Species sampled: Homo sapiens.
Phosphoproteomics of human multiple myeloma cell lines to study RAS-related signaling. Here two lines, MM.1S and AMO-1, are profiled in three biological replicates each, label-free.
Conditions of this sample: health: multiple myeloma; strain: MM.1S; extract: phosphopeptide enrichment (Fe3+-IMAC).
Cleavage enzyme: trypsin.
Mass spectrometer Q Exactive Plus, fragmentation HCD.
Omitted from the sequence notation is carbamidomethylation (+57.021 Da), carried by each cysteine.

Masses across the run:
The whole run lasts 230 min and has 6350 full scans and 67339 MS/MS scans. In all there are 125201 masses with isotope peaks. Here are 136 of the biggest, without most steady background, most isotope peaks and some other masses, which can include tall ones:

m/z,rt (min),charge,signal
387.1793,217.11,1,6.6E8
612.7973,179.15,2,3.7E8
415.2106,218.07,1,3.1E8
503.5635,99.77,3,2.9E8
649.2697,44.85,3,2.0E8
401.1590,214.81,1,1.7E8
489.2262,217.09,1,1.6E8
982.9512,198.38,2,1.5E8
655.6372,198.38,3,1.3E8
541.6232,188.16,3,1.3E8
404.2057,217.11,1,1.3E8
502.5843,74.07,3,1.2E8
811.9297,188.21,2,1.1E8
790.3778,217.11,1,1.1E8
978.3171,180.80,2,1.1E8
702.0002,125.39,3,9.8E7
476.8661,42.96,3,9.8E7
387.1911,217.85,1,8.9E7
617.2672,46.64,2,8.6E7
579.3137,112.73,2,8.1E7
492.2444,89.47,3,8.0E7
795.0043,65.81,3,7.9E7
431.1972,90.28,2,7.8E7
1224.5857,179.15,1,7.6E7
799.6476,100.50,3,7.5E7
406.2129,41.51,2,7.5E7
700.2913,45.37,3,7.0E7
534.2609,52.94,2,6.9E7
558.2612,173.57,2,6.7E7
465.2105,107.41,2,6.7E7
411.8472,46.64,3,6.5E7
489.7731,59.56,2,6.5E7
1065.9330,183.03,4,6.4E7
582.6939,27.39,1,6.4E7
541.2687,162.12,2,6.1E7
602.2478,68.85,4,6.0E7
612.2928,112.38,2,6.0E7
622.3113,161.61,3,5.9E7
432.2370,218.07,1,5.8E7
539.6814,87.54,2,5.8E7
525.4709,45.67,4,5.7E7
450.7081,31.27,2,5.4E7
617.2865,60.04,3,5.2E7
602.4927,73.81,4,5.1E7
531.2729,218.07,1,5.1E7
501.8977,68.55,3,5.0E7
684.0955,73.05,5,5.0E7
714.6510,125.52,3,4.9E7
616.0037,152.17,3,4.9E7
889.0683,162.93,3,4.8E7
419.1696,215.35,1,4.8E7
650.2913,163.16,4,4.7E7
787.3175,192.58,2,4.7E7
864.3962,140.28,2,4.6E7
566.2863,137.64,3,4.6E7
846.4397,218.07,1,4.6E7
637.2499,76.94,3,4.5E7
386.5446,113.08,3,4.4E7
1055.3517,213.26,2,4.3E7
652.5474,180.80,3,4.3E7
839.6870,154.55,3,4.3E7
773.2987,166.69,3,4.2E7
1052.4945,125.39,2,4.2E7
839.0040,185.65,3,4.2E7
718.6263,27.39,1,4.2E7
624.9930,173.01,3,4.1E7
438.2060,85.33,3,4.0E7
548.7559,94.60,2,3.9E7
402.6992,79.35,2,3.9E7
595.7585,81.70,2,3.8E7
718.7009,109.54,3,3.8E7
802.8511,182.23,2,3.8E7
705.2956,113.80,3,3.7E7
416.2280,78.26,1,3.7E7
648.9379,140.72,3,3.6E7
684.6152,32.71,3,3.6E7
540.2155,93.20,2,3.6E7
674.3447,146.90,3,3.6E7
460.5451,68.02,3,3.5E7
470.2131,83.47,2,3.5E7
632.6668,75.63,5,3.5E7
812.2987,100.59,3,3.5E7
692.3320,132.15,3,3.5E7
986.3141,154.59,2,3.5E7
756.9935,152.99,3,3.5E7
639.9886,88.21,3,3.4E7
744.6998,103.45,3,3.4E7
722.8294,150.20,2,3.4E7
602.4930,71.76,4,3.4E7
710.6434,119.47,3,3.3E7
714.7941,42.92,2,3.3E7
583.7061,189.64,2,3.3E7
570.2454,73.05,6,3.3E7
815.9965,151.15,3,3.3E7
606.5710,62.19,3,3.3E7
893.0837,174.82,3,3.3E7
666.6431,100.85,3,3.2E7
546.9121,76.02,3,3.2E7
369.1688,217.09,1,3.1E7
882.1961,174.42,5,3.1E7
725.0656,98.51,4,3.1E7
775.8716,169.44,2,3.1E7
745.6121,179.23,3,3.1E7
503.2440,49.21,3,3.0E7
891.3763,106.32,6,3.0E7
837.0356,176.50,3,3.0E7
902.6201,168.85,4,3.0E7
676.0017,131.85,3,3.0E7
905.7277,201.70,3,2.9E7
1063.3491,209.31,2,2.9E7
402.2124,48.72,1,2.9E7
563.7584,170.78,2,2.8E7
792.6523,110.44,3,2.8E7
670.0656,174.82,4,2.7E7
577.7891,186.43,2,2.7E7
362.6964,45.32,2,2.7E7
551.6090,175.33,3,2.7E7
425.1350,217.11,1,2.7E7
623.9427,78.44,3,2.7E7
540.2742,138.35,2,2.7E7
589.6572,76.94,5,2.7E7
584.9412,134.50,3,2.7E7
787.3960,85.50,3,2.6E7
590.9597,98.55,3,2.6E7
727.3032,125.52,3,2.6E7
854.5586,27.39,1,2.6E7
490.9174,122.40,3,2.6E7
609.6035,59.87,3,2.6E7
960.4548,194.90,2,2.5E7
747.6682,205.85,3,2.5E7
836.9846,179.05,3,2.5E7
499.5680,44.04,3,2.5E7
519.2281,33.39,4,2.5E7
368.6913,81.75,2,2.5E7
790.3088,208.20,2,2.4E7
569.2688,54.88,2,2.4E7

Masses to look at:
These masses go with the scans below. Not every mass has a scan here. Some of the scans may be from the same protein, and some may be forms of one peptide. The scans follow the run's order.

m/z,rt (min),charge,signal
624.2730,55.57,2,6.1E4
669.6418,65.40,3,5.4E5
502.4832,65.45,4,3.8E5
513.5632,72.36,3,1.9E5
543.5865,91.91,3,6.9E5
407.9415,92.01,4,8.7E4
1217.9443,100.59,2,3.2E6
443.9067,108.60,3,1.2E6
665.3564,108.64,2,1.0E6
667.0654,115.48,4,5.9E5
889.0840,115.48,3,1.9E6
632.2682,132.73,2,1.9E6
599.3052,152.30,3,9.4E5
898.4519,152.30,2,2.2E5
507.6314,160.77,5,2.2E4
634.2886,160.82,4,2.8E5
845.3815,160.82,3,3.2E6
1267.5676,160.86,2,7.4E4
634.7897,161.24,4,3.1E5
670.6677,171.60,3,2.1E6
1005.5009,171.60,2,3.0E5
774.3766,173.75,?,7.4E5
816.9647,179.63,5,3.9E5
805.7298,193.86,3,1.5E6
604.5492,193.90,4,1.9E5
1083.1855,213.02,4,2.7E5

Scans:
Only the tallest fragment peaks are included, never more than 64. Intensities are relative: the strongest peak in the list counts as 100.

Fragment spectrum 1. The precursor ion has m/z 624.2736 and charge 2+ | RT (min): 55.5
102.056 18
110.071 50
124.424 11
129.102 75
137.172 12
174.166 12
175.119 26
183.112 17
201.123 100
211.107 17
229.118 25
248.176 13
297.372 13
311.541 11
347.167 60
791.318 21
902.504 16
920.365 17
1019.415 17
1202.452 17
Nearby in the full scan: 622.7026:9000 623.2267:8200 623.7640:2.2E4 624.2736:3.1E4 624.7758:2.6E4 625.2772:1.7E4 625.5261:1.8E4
Peak assignments: no ion series assigned
Ranking: unidentified

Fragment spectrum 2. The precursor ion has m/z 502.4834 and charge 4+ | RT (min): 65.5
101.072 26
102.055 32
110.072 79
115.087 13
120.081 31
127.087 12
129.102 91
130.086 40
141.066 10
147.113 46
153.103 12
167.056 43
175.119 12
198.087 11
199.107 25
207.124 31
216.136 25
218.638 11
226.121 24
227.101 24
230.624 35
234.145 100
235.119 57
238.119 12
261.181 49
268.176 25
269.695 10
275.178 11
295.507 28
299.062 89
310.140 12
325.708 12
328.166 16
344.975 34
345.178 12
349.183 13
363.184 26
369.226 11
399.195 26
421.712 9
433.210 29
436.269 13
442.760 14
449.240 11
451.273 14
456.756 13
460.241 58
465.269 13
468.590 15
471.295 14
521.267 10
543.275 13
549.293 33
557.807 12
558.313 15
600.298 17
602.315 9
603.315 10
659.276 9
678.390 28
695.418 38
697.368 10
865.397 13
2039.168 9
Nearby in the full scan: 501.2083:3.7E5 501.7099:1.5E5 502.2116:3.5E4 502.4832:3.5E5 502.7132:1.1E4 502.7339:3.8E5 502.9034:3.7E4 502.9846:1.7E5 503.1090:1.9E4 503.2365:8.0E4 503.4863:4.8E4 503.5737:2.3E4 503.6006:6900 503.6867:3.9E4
Peak assignments:
m/z 101.072: imm. Q
m/z 102.055: imm. E
m/z 110.072: imm. H
m/z 129.102: y(1)-H2O
m/z 130.086: y(1)-NH3
m/z 147.113: y(1)
m/z 216.136: y(2)-H2O
m/z 230.624: y(4)^2
m/z 234.145: y(2)
m/z 268.176: b(2)-NH3
m/z 345.178: y(3)-H2O
m/z 349.183: y(7)-H3PO4^2
m/z 363.184: y(3)
m/z 460.241: y(4)
m/z 465.269: b(8)-H3PO4^2
m/z 543.275: y(5)-H3PO4
m/z 557.807: b(10)-H3PO4^2
m/z 558.313: b(10)-H3PO4^2 isotope
m/z 600.298: y(6)-H3PO4
m/z 695.418: b(6)-H3PO4
Ranking:
1. KRVS[+79.9663]LEPHQGPGT[+79.9663]PESK | almost certain
Source protein: Nuclear mitotic apparatus protein 1 (NUMA1, Q14980)

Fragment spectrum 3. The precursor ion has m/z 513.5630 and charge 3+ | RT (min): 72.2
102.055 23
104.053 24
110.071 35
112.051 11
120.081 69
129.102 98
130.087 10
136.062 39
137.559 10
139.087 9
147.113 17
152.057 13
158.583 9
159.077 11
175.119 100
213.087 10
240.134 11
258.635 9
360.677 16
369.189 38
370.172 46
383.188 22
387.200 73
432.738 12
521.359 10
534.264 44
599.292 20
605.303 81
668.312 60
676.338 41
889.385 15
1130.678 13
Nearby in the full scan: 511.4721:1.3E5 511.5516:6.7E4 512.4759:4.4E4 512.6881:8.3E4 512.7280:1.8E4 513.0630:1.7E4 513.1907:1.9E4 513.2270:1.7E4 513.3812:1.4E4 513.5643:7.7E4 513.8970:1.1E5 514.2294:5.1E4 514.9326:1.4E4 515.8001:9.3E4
Peak assignments:
m/z 102.055: imm. E
m/z 120.081: imm. F
m/z 175.119: y(1)
m/z 213.087: internal PD
m/z 240.134: internal PAA
m/z 258.635: y(4)-H2O^2
m/z 369.189: y(3)-H2O
m/z 370.172: y(3)-NH3
m/z 383.188: b(7)-H3PO4^2
m/z 387.200: y(3)
m/z 534.264: y(4)
m/z 599.292: b(5)
m/z 605.303: y(5)
m/z 668.312: b(6)-H3PO4
m/z 676.338: y(6)
Ranking:
1. AQRENS[+79.9663]PAAFPDR | almost certain
Source protein: RNA polymerase II subunit A C-terminal domain phosphatase (CTDP1, Q9Y5B0)

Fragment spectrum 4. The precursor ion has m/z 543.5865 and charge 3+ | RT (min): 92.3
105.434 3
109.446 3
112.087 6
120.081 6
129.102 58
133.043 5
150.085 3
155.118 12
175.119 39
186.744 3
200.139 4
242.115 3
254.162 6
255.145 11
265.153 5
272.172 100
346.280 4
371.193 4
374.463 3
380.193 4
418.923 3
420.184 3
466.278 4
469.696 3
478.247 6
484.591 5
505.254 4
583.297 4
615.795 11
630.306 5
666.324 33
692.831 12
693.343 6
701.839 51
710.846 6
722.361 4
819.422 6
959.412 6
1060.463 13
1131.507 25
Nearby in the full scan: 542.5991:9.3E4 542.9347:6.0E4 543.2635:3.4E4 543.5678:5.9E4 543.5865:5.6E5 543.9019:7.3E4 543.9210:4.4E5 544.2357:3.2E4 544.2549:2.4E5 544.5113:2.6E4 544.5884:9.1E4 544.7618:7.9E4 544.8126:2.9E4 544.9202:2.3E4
Peak assignments:
m/z 112.087: imm. R-NH3
m/z 120.081: imm. F
m/z 133.043: imm. C(cam)
m/z 175.119: y(1)
m/z 200.139: b(2)
m/z 254.162: y(2)-H2O
m/z 255.145: y(2)-NH3
m/z 272.172: y(2)
m/z 371.193: b(4)-NH3
m/z 583.297: y(5)-H3PO4
m/z 615.795: y(10)-H3PO4^2
m/z 630.306: b(11)-H3PO4^2
m/z 666.324: y(11)-H3PO4^2
m/z 701.839: y(12)-H3PO4^2
Ranking:
1. KATSCFPRPMT[+79.9663]PR | highly likely
Source protein: Nuclear mitotic apparatus protein 1 (NUMA1, Q14980)

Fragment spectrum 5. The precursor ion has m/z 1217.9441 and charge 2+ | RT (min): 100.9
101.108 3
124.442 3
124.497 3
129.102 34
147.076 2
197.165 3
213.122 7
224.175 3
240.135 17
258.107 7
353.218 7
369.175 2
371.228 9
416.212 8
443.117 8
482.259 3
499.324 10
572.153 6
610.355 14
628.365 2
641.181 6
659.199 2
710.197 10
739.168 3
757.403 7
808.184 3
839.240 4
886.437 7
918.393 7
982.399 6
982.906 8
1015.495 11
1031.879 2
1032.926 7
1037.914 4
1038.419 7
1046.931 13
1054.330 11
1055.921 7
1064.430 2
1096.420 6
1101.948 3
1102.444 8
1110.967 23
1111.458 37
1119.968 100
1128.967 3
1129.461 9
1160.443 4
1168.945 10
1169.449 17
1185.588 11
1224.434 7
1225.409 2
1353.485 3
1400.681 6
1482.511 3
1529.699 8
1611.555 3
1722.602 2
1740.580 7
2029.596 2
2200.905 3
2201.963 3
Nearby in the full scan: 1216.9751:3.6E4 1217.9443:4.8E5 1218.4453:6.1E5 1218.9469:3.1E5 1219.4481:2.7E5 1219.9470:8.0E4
Peak assignments: no ion series assigned
Ranking: no reliable match

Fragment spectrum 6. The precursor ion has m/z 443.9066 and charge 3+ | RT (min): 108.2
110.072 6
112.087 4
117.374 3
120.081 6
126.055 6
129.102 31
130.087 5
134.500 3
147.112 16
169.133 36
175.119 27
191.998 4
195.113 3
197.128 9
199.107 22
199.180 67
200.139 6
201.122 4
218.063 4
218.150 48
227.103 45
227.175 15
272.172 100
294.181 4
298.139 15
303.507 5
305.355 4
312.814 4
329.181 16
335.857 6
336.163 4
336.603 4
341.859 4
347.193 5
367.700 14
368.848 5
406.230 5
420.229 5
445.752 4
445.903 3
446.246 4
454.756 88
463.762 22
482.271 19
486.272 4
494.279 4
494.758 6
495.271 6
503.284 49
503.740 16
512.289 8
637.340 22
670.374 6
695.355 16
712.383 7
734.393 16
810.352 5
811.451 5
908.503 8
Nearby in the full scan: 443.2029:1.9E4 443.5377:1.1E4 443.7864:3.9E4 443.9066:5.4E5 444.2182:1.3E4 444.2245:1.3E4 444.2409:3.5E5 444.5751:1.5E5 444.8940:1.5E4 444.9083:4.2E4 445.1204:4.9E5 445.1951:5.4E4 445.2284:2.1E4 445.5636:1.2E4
Peak assignments:
m/z 112.087: imm. R-NH3
m/z 169.133: internal PV-CO
m/z 175.119: y(1)
m/z 195.113: internal PP
m/z 197.128: internal PV
m/z 199.180: a(2)
m/z 227.175: b(2)
m/z 272.172: y(2)
m/z 294.181: internal PPV
m/z 298.139: y(4)^2
m/z 336.163: y(9)^3
m/z 406.230: y(8)-H3PO4^2
m/z 454.756: y(9)-H3PO4^2
m/z 503.284: y(10)-H3PO4^2
m/z 503.740: y(9)^2
m/z 712.383: y(7)-H3PO4
m/z 810.352: y(7)
m/z 811.451: y(8)-H3PO4
m/z 908.503: y(9)-H3PO4
Ranking:
1. LLPPVGTGRS[+79.9663]PR | highly likely
Source protein: Uridine-cytidine kinase-like 1 (UCKL1, Q9NWZ5)

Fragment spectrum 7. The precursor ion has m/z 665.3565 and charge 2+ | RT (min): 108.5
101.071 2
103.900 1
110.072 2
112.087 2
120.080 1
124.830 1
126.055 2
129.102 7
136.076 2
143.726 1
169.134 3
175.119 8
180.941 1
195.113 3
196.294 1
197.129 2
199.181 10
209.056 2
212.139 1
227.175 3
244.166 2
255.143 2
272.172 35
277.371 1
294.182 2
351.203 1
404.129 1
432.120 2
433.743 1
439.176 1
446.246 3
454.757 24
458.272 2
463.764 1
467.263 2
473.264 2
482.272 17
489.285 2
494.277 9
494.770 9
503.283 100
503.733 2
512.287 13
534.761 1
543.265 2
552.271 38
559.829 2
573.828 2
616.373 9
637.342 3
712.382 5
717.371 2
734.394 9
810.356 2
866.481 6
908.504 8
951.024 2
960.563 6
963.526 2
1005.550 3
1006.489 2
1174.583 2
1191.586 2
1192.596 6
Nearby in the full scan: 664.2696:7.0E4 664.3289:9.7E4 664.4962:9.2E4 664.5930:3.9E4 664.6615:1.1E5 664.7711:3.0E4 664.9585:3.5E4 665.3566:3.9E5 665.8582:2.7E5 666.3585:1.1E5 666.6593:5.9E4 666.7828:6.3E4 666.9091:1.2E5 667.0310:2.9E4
Same neutral mass as scan 6, at another charge and at about the same time. Shared peaks include that scan's b(2), y(1), y(2) and y(7).
Peak assignments:
m/z 112.087: imm. R-NH3
m/z 169.134: internal PV-CO
m/z 175.119: y(1)
m/z 195.113: internal PP
m/z 197.129: internal PV
m/z 199.181: a(2)
m/z 227.175: b(2)
m/z 255.143: y(2)-NH3
m/z 272.172: y(2)
m/z 294.182: internal PPV
m/z 351.203: internal PPVG
m/z 439.176: y(3)
m/z 454.757: y(9)-H3PO4^2
m/z 503.283: y(10)-H3PO4^2
m/z 543.265: y(10)-H2O^2
m/z 552.271: y(10)^2
m/z 559.829: y(11)-H3PO4^2
m/z 616.373: parent-H3PO4^2
m/z 712.382: y(7)-H3PO4
m/z 810.356: y(7)
m/z 908.504: y(9)-H3PO4
m/z 960.563: b(10)-H3PO4
m/z 1005.550: y(10)-H3PO4
m/z 1006.489: y(9)
Ranking:
1. LLPPVGTGRS[+79.9663]PR | almost certain
Source protein: Uridine-cytidine kinase-like 1 (UCKL1, Q9NWZ5)

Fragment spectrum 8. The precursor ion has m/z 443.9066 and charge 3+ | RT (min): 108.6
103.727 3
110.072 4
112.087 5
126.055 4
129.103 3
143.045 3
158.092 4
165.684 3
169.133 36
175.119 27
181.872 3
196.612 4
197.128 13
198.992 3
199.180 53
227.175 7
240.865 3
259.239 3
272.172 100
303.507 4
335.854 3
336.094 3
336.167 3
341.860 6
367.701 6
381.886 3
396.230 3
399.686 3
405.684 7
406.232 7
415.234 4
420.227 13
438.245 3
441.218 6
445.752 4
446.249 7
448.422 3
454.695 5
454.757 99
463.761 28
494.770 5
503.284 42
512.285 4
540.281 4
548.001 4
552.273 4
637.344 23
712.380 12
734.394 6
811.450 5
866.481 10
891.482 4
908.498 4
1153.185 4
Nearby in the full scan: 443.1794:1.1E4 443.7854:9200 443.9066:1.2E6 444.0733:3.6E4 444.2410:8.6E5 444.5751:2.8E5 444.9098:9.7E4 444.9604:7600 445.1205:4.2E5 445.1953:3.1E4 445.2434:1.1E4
The same precursor as scan 6 and at about the same time. Shared peaks include that scan's b(2), y(1), y(2) and y(9)^3.
Peak assignments:
m/z 112.087: imm. R-NH3
m/z 158.092: y(1)-NH3
m/z 169.133: internal PV-CO
m/z 175.119: y(1)
m/z 197.128: internal PV
m/z 199.180: a(2)
m/z 227.175: b(2)
m/z 272.172: y(2)
m/z 336.167: y(9)^3
m/z 405.684: y(7)^2
m/z 406.232: y(8)-H3PO4^2
m/z 454.757: y(9)-H3PO4^2
m/z 503.284: y(10)-H3PO4^2
m/z 552.273: y(10)^2
m/z 712.380: y(7)-H3PO4
m/z 811.450: y(8)-H3PO4
m/z 908.498: y(9)-H3PO4
Ranking:
1. LLPPVGTGRS[+79.9663]PR | highly likely
Source protein: Uridine-cytidine kinase-like 1 (UCKL1, Q9NWZ5)

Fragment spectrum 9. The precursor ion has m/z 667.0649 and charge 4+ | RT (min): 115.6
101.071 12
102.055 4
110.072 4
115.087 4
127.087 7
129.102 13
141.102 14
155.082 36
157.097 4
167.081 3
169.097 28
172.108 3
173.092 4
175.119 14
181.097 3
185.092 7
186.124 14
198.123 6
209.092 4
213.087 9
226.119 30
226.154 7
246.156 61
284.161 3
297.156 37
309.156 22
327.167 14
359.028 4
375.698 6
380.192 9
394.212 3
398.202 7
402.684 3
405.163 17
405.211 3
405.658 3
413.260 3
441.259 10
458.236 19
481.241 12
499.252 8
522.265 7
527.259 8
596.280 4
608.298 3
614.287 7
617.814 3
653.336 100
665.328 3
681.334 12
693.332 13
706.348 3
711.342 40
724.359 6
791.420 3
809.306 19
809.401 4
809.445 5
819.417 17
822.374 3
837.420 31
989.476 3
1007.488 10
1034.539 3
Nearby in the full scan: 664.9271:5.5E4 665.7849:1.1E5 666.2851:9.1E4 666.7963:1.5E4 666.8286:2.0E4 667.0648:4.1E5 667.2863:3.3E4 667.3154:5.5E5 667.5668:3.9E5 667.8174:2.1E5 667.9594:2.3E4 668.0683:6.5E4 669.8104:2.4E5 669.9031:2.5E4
Peak assignments:
m/z 101.071: imm. Q
m/z 127.087: internal PG-CO
m/z 141.102: internal AP-CO
m/z 155.082: internal PG
m/z 157.097: internal PS-CO
m/z 167.081: internal PS-H2O
m/z 169.097: internal AP
m/z 173.092: internal AT
m/z 175.119: y(1)
m/z 181.097: y(3)^2
m/z 185.092: internal PS
m/z 198.123: internal QP-CO
m/z 213.087: internal PD
m/z 226.119: internal QP
m/z 246.156: y(2)
m/z 297.156: internal PAQ
m/z 327.167: internal PGAT
m/z 375.698: b(8)^2
m/z 394.212: internal PAQP
m/z 398.202: internal PGATA
m/z 405.163: y(7)^2
m/z 413.260: a(5)
m/z 441.259: b(5)
m/z 458.236: y(4)
m/z 481.241: internal PAQPS
m/z 499.252: internal PGATAT
m/z 522.265: internal PGAPAQ
m/z 527.259: y(5)-H3PO4
m/z 614.287: y(6)-H3PO4
m/z 617.814: b(14)^2
m/z 653.336: b(7)
m/z 711.342: y(7)-H3PO4
m/z 819.417: b(9)-H2O
m/z 837.420: b(9)
m/z 1007.488: y(10)-H3PO4
Ranking:
1. VRGGAPDPSPGATATPGAPAQPSS[+79.9663]PDAR | highly likely
Source protein: Zinc finger and BTB domain-containing protein 7A (ZBTB7A, O95365)

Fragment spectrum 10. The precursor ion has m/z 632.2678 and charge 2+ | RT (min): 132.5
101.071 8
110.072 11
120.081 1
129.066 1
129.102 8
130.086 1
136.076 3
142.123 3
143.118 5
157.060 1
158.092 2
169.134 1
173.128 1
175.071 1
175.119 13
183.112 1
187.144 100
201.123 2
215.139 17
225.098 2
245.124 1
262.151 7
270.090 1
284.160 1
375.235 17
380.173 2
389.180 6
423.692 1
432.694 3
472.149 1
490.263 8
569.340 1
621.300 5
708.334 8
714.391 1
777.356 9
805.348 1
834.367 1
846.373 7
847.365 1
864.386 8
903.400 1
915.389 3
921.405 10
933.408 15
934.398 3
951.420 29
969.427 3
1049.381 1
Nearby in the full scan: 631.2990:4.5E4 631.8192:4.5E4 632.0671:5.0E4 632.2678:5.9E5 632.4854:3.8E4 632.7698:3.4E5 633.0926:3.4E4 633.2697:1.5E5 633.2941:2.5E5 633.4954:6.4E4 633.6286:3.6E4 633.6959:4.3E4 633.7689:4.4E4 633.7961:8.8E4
Peak assignments:
m/z 157.060: internal SS-H2O
m/z 158.092: y(1)-NH3
m/z 173.128: internal LS-CO
m/z 175.071: internal SS
m/z 175.119: y(1)
m/z 183.112: internal LS-H2O
m/z 187.144: a(2)
m/z 201.123: internal LS
m/z 215.139: b(2)
m/z 245.124: y(2)-NH3
m/z 262.151: y(2)
m/z 284.160: b(3)-H2O
m/z 375.235: y(3)
m/z 389.180: y(7)-H3PO4^2
m/z 432.694: y(8)-H3PO4^2
m/z 490.263: y(4)
m/z 621.300: y(5)
m/z 708.334: y(6)
m/z 777.356: y(7)-H3PO4
m/z 864.386: y(8)-H3PO4
m/z 951.420: y(9)-H3PO4
Ranking:
1. TLSSS[+79.9663]SMDLSR | highly likely
Source protein: Kinesin light chain 2 (KLC2, Q9H0B6)

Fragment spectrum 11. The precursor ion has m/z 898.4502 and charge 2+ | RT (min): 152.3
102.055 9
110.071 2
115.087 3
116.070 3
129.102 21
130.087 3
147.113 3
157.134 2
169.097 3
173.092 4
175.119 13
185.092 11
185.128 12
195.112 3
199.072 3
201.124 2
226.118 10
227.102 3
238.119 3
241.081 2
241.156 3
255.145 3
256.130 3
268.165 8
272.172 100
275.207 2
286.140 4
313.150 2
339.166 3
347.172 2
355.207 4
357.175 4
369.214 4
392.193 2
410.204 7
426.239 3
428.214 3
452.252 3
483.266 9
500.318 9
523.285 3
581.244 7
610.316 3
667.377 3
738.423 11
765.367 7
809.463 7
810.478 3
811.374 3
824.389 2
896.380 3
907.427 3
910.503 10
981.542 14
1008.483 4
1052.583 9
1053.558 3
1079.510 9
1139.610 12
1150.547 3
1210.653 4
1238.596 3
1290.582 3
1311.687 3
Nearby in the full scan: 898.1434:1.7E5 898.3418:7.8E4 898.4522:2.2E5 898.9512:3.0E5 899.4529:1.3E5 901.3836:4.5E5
Peak assignments:
m/z 157.134: a(2)
m/z 173.092: internal AT
m/z 175.119: y(1)
m/z 185.128: b(2)
m/z 255.145: y(2)-NH3
m/z 268.165: b(3)-H2O
m/z 272.172: y(2)
m/z 355.207: y(3)-H3PO4
m/z 369.214: b(4)-H2O
m/z 426.239: y(4)-H3PO4
m/z 483.266: y(5)-H3PO4
m/z 581.244: y(5)
m/z 667.377: y(7)-H3PO4
m/z 738.423: y(8)-H3PO4
m/z 765.367: y(7)
m/z 809.463: y(9)-H3PO4
m/z 907.427: y(9)
m/z 910.503: y(10)-H3PO4
m/z 981.542: y(11)-H3PO4
m/z 1008.483: y(10)
m/z 1052.583: y(12)-H3PO4
m/z 1079.510: y(11)
m/z 1139.610: y(13)-H3PO4
m/z 1150.547: y(12)
m/z 1210.653: y(14)-H3PO4
m/z 1311.687: y(15)-H3PO4
Ranking:
1. IATTTASAATAAAIGAT[+79.9663]PR | almost certain
Source protein: Nuclear mitotic apparatus protein 1 (NUMA1, Q14980)

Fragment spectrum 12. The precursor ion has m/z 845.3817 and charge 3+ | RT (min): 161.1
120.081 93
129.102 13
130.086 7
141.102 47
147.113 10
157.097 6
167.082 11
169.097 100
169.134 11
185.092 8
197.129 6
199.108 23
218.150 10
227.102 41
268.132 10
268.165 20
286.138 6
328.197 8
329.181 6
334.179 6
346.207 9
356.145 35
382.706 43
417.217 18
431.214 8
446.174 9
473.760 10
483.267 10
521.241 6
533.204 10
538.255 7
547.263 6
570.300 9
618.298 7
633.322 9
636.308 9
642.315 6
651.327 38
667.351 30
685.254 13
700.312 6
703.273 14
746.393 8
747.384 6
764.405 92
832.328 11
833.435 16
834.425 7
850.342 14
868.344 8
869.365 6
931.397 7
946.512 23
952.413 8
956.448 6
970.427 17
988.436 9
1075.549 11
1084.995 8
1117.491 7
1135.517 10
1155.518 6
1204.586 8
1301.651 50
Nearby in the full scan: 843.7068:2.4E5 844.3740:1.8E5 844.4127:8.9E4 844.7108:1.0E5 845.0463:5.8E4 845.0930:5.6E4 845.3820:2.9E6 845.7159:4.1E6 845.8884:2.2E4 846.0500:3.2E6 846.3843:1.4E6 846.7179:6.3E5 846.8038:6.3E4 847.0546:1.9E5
Peak assignments:
m/z 120.081: imm. F
m/z 129.102: y(1)-H2O
m/z 130.086: y(1)-NH3
m/z 141.102: a(2)
m/z 147.113: y(1)
m/z 157.097: internal PS-CO
m/z 167.082: internal PS-H2O
m/z 169.097: b(2)
m/z 169.134: internal PV-CO
m/z 185.092: internal PS
m/z 197.129: internal PV
m/z 199.108: internal PE-CO
m/z 218.150: y(2)
m/z 227.102: internal PE
m/z 268.165: b(3)
m/z 286.138: internal PST
m/z 328.197: y(3)-H2O
m/z 329.181: y(3)-NH3
m/z 334.179: y(6)^2
m/z 346.207: y(3)
m/z 356.145: internal PEE
m/z 382.706: y(7)^2
m/z 417.217: y(8)-H3PO4^2
m/z 473.760: y(9)-H3PO4^2
m/z 483.267: y(4)
m/z 533.204: internal PSTCS
m/z 547.263: internal PPSHQ
m/z 570.300: y(5)
m/z 618.298: internal PPSHQA
m/z 651.327: y(12)-H3PO4^2
m/z 667.351: y(6)
m/z 700.312: y(12)^2
m/z 746.393: y(7)-H2O
m/z 747.384: y(7)-NH3
m/z 764.405: y(7)
m/z 931.397: y(8)
m/z 946.512: y(9)-H3PO4
m/z 970.427: b(10)-H2O
m/z 988.436: b(10)
m/z 1075.549: y(10)-H3PO4
m/z 1084.995: y(20)-H3PO4^2
m/z 1117.491: b(11)-H2O
m/z 1135.517: b(11)
m/z 1155.518: y(10)-H2O
m/z 1204.586: y(11)-H3PO4
m/z 1301.651: y(12)-H3PO4
Ranking:
1. APVPSTCSSTFPEELS[+79.9663]PPSHQAK | almost certain
Source protein: Nuclear mitotic apparatus protein 1 (NUMA1, Q14980)

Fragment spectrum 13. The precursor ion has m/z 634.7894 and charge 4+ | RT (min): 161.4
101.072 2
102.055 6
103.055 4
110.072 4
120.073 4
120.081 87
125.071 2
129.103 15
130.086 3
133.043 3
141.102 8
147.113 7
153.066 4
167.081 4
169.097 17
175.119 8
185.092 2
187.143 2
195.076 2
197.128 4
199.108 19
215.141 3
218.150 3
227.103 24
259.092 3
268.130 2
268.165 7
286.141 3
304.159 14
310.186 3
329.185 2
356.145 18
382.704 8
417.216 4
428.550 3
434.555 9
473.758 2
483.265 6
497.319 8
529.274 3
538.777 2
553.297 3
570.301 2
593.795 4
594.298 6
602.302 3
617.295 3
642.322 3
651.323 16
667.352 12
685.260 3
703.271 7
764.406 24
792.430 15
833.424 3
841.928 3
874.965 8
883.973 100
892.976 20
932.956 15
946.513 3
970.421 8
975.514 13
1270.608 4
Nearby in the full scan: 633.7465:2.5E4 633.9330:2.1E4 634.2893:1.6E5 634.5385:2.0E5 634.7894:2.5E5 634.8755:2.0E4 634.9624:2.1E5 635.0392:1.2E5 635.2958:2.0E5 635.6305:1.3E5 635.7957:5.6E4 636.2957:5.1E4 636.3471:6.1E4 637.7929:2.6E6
Peak assignments:
m/z 101.072: imm. Q
m/z 102.055: imm. E
m/z 110.072: imm. H
m/z 120.081: imm. F
m/z 129.103: y(1)-H2O
m/z 130.086: y(1)-NH3
m/z 133.043: imm. C(cam)
m/z 141.102: a(2)
m/z 147.113: y(1)
m/z 169.097: b(2)
m/z 218.150: y(2)
m/z 268.130: internal PST-H2O
m/z 268.165: b(3)
m/z 286.141: internal PST
m/z 329.185: y(3)-NH3
m/z 356.145: internal PEE
m/z 382.704: y(7)^2
m/z 417.216: y(8)-H3PO4^2
m/z 473.758: y(9)-H3PO4^2
m/z 483.265: y(4)
m/z 553.297: b(6)
m/z 570.301: y(5)
m/z 651.323: y(12)-H3PO4^2
m/z 667.352: y(6)
m/z 764.406: y(7)
m/z 833.424: y(8)-H3PO4
m/z 946.513: y(9)-H3PO4
m/z 970.421: b(10)-H2O
Ranking:
1. APVPSTCSSTFPEELS[+79.9663]PPSHQAK selected as M+2 | almost certain
Source protein: Nuclear mitotic apparatus protein 1 (NUMA1, Q14980)

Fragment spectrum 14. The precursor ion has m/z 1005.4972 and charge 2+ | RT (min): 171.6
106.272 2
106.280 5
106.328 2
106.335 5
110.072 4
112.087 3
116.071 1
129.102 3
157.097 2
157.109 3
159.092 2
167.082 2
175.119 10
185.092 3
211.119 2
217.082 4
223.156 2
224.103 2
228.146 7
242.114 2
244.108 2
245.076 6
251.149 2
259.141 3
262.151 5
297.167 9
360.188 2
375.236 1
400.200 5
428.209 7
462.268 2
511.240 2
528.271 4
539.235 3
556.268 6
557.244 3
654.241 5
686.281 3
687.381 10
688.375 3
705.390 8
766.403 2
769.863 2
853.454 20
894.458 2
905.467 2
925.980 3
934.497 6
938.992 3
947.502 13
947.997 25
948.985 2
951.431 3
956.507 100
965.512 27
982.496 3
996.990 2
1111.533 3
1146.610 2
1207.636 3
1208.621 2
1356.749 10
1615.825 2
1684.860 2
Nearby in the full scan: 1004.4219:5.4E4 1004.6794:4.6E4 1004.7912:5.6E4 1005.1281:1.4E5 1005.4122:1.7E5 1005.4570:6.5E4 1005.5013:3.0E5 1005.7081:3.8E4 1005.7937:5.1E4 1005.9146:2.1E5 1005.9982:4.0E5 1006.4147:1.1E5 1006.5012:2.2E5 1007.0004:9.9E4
Peak assignments:
m/z 112.087: imm. R-NH3
m/z 157.109: y(1)-H2O
m/z 175.119: y(1)
m/z 211.119: b(2)-NH3
m/z 228.146: b(2)
m/z 259.141: y(2)-NH3
m/z 297.167: b(3)-H3PO4
m/z 360.188: y(3)-NH3
m/z 428.209: b(4)-H3PO4
m/z 556.268: b(5)-H3PO4
m/z 654.241: b(5)
m/z 687.381: y(7)-H2O
m/z 705.390: y(7)
m/z 766.403: b(7)-H3PO4
m/z 894.458: b(8)-H3PO4
m/z 905.467: y(9)
m/z 956.507: parent-H3PO4^2
m/z 996.990: parent-NH3^2
m/z 1146.610: y(11)
m/z 1207.636: b(11)-H3PO4
m/z 1356.749: y(13)
m/z 1684.860: y(16)-H3PO4
Ranking:
1. RAS[+79.9663]MQPIQIAEGTGITTR | almost certain
Source protein: Nuclear mitotic apparatus protein 1 (NUMA1, Q14980)

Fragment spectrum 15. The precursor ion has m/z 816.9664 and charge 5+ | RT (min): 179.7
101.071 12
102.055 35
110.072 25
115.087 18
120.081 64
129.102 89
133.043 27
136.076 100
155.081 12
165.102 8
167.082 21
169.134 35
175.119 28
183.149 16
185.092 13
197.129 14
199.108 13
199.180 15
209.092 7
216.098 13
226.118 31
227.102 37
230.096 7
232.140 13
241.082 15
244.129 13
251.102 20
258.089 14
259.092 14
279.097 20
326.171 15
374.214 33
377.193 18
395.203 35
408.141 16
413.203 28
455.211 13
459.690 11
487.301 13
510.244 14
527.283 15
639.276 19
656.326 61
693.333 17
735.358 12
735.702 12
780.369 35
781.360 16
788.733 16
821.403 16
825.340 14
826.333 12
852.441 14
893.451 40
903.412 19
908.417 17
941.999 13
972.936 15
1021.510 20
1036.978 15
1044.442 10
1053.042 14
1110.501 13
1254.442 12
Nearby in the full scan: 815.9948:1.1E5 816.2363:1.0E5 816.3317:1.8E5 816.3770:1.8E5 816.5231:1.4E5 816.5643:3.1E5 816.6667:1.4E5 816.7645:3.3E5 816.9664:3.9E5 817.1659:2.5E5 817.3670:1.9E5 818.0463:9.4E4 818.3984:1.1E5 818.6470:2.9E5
Peak assignments:
m/z 101.071: imm. Q
m/z 102.055: imm. E
m/z 110.072: imm. H
m/z 120.081: imm. F
m/z 136.076: imm. Y
m/z 167.082: internal PS-H2O
m/z 169.134: internal PV-CO
m/z 175.119: y(1)
m/z 185.092: internal PS
m/z 197.129: internal PV
m/z 226.118: b(2)-H2O
m/z 227.102: b(2)-NH3
m/z 241.082: internal EE-H2O
m/z 244.129: b(2)
m/z 251.102: internal YD-CO
m/z 259.092: internal EE
m/z 279.097: internal YD
m/z 326.171: internal VEP
m/z 374.214: y(3)
m/z 377.193: b(7)^2
m/z 408.141: internal EYD
m/z 413.203: internal PSVE
m/z 455.211: internal EPVE
m/z 527.283: b(5)
m/z 656.326: b(6)
m/z 693.333: y(6)
m/z 735.358: b(7)-H2O
m/z 780.369: y(7)
m/z 821.403: y(15)-H3PO4^2
m/z 852.441: b(8)
m/z 893.451: y(8)
m/z 908.417: y(17)-H3PO4^2
m/z 972.936: y(18)-H3PO4^2
m/z 1021.510: y(9)
m/z 1036.978: y(19)-H3PO4^2
Ranking:
1. DKPSVEPVEEYDYEDLKESSNS[+79.9663]VSNHQLSGFDQAR selected as M+2 | less likely
2. DKPSVEPVEEYDYEDLKESSNSVS[+79.9663]NHQLSGFDQAR selected as M+2 | less likely
3. DKPSVEPVEEYDYEDLKESS[+79.9663]NSVSNHQLSGFDQAR selected as M+2 | less likely
4. DKPSVEPVEEYDYEDLKES[+79.9663]SNSVSNHQLSGFDQAR selected as M+2 | less likely
Localization is not certain.
Source protein: HBS1-like protein (HBS1L, Q9Y450)

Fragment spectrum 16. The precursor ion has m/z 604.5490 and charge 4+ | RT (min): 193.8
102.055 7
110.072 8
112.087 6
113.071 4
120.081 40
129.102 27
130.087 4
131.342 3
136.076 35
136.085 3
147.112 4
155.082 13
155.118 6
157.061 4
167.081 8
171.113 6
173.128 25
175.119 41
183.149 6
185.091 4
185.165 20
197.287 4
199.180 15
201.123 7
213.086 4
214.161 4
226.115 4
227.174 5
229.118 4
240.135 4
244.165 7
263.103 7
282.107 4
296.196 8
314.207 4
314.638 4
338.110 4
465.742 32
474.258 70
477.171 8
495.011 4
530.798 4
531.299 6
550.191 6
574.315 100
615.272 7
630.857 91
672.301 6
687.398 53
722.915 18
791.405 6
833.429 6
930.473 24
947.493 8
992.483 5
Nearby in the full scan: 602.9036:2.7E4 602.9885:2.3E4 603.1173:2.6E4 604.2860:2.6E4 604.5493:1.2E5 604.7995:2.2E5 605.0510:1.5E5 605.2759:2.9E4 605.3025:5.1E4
Peak assignments:
m/z 112.087: imm. R-NH3
m/z 136.076: imm. Y
m/z 155.082: internal PG
m/z 171.113: b(2)
m/z 173.128: internal LS-CO
m/z 175.119: y(1)
m/z 185.091: internal PD-CO
m/z 199.180: internal LL-CO
m/z 201.123: internal LS
m/z 213.086: internal PD
m/z 227.174: internal LL
m/z 240.135: b(3)-H3PO4
m/z 296.196: internal LLS-H2O
m/z 314.207: internal LLS
m/z 338.110: b(3)
m/z 465.742: y(8)-NH3^2
m/z 530.798: y(9)^2
m/z 550.191: b(5)
m/z 574.315: y(10)^2
m/z 615.272: b(6)-H3PO4
m/z 630.857: y(11)^2
m/z 672.301: b(7)-H3PO4
m/z 687.398: y(12)^2
m/z 722.915: y(13)^2
m/z 833.429: y(7)-NH3
m/z 930.473: y(8)-NH3
m/z 947.493: y(8)
Ranking:
1. LGS[+79.9663]PDYGNSALLSLPGYRPTTR | almost certain
Source protein: Nuclear mitotic apparatus protein 1 (NUMA1, Q14980)

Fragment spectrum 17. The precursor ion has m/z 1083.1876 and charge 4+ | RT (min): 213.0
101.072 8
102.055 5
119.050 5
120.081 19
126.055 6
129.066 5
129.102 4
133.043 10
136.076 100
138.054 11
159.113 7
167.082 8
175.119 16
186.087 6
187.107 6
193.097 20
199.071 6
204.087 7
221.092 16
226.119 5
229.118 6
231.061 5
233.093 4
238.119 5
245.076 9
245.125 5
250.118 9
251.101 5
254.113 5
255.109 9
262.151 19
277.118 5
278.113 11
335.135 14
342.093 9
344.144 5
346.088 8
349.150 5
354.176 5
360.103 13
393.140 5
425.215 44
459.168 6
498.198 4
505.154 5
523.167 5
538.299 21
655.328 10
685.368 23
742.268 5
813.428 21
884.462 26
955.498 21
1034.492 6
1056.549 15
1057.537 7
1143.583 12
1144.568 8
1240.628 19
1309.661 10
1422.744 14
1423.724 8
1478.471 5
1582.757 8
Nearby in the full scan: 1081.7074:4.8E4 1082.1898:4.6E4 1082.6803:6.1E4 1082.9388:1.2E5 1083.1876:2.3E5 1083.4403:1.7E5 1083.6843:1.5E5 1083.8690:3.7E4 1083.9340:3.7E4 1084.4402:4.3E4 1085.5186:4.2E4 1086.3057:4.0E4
Peak assignments:
m/z 101.072: imm. Q
m/z 102.055: imm. E
m/z 120.081: imm. F
m/z 133.043: imm. C(cam)
m/z 136.076: imm. Y
m/z 159.113: internal SV-CO
m/z 175.119: y(1)
m/z 186.087: internal GQ
m/z 187.107: internal SV
m/z 193.097: a(2)
m/z 221.092: b(2)
m/z 229.118: internal DL
m/z 231.061: internal DD
m/z 233.093: internal YS-H2O
m/z 245.076: internal DE
m/z 245.125: y(2)-NH3
m/z 250.118: internal YN-CO
m/z 251.101: internal YS
m/z 262.151: y(2)
m/z 277.118: internal FE
m/z 278.113: internal YN
m/z 335.135: b(3)
m/z 342.093: internal DED-H2O
m/z 344.144: internal DDL
m/z 346.088: internal DDD
m/z 349.150: internal YGQ
m/z 360.103: internal DED
m/z 393.140: internal NYD
m/z 425.215: y(3)
m/z 498.198: b(4)
m/z 523.167: internal YDED
m/z 538.299: y(4)
m/z 655.328: y(12)-H3PO4^2
m/z 685.368: y(5)
m/z 742.268: b(6)
m/z 813.428: y(6)
m/z 884.462: y(7)
m/z 955.498: y(8)
m/z 1056.549: y(9)
m/z 1143.583: y(10)
m/z 1240.628: y(11)
m/z 1309.661: y(12)-H3PO4
m/z 1422.744: y(13)-H3PO4
m/z 1582.757: y(14)-H3PO4
Ranking:
1. GYNYDEDFEDDDLYGQSVEDDYCIS[+79.9663]PSTAAQFIYSR selected as M+2 | almost certain
Source protein: HBS1-like protein (HBS1L, Q9Y450)

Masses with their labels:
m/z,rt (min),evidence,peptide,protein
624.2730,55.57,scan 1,not assigned,-
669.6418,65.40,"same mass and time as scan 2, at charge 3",KRVS[+79.9663]LEPHQGPGT[+79.9663]PESK,NUMA1
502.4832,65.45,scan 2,KRVS[+79.9663]LEPHQGPGT[+79.9663]PESK,NUMA1
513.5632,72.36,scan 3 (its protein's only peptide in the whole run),AQRENS[+79.9663]PAAFPDR,CTDP1 (rests on one peptide)
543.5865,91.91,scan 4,KATSCFPRPMT[+79.9663]PR,NUMA1
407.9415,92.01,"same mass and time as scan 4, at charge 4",KATSCFPRPMT[+79.9663]PR,NUMA1
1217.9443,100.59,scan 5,not assigned,-
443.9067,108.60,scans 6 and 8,LLPPVGTGRS[+79.9663]PR,UCKL1
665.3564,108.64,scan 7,LLPPVGTGRS[+79.9663]PR,UCKL1
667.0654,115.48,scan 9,VRGGAPDPSPGATATPGAPAQPSS[+79.9663]PDAR,ZBTB7A
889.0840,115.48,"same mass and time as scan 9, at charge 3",VRGGAPDPSPGATATPGAPAQPSS[+79.9663]PDAR,ZBTB7A
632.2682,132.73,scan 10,TLSSS[+79.9663]SMDLSR,KLC2
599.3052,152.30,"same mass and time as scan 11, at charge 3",IATTTASAATAAAIGAT[+79.9663]PR,NUMA1
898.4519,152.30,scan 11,IATTTASAATAAAIGAT[+79.9663]PR,NUMA1
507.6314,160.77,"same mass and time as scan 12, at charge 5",APVPSTCSSTFPEELS[+79.9663]PPSHQAK,NUMA1
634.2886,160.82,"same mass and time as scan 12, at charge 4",APVPSTCSSTFPEELS[+79.9663]PPSHQAK,NUMA1
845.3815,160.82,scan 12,APVPSTCSSTFPEELS[+79.9663]PPSHQAK,NUMA1
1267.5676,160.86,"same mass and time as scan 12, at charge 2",APVPSTCSSTFPEELS[+79.9663]PPSHQAK,NUMA1
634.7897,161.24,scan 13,APVPSTCSSTFPEELS[+79.9663]PPSHQAK selected as M+2,NUMA1
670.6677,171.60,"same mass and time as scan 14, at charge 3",RAS[+79.9663]MQPIQIAEGTGITTR,NUMA1
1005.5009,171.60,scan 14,RAS[+79.9663]MQPIQIAEGTGITTR,NUMA1
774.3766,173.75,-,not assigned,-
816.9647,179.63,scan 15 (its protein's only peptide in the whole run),DKPSVEPVEEYDYEDLKESSNS[+79.9663]VSNHQLSGFDQAR selected as M+2 (site uncertain),HBS1L (rests on one peptide)
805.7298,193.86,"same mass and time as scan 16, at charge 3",LGS[+79.9663]PDYGNSALLSLPGYRPTTR,NUMA1
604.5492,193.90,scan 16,LGS[+79.9663]PDYGNSALLSLPGYRPTTR,NUMA1
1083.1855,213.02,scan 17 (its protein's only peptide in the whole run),GYNYDEDFEDDDLYGQSVEDDYCIS[+79.9663]PSTAAQFIYSR selected as M+2,HBS1L (rests on one peptide)

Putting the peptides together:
- Scans 2, 4, 11, 12, 13, 14 and 16: 6 peptides of Nuclear mitotic apparatus protein 1 (NUMA1, Q14980). These scans cover residues 154-176, 1860-1881, 1967-1984, 1988-2017 and 2090-2108 of its 2115 residues.
- Scans 15 and 17: 2 peptides of HBS1-like protein (HBS1L, Q9Y450). These scans cover residues 9-44 and 46-80 of its 684 residues.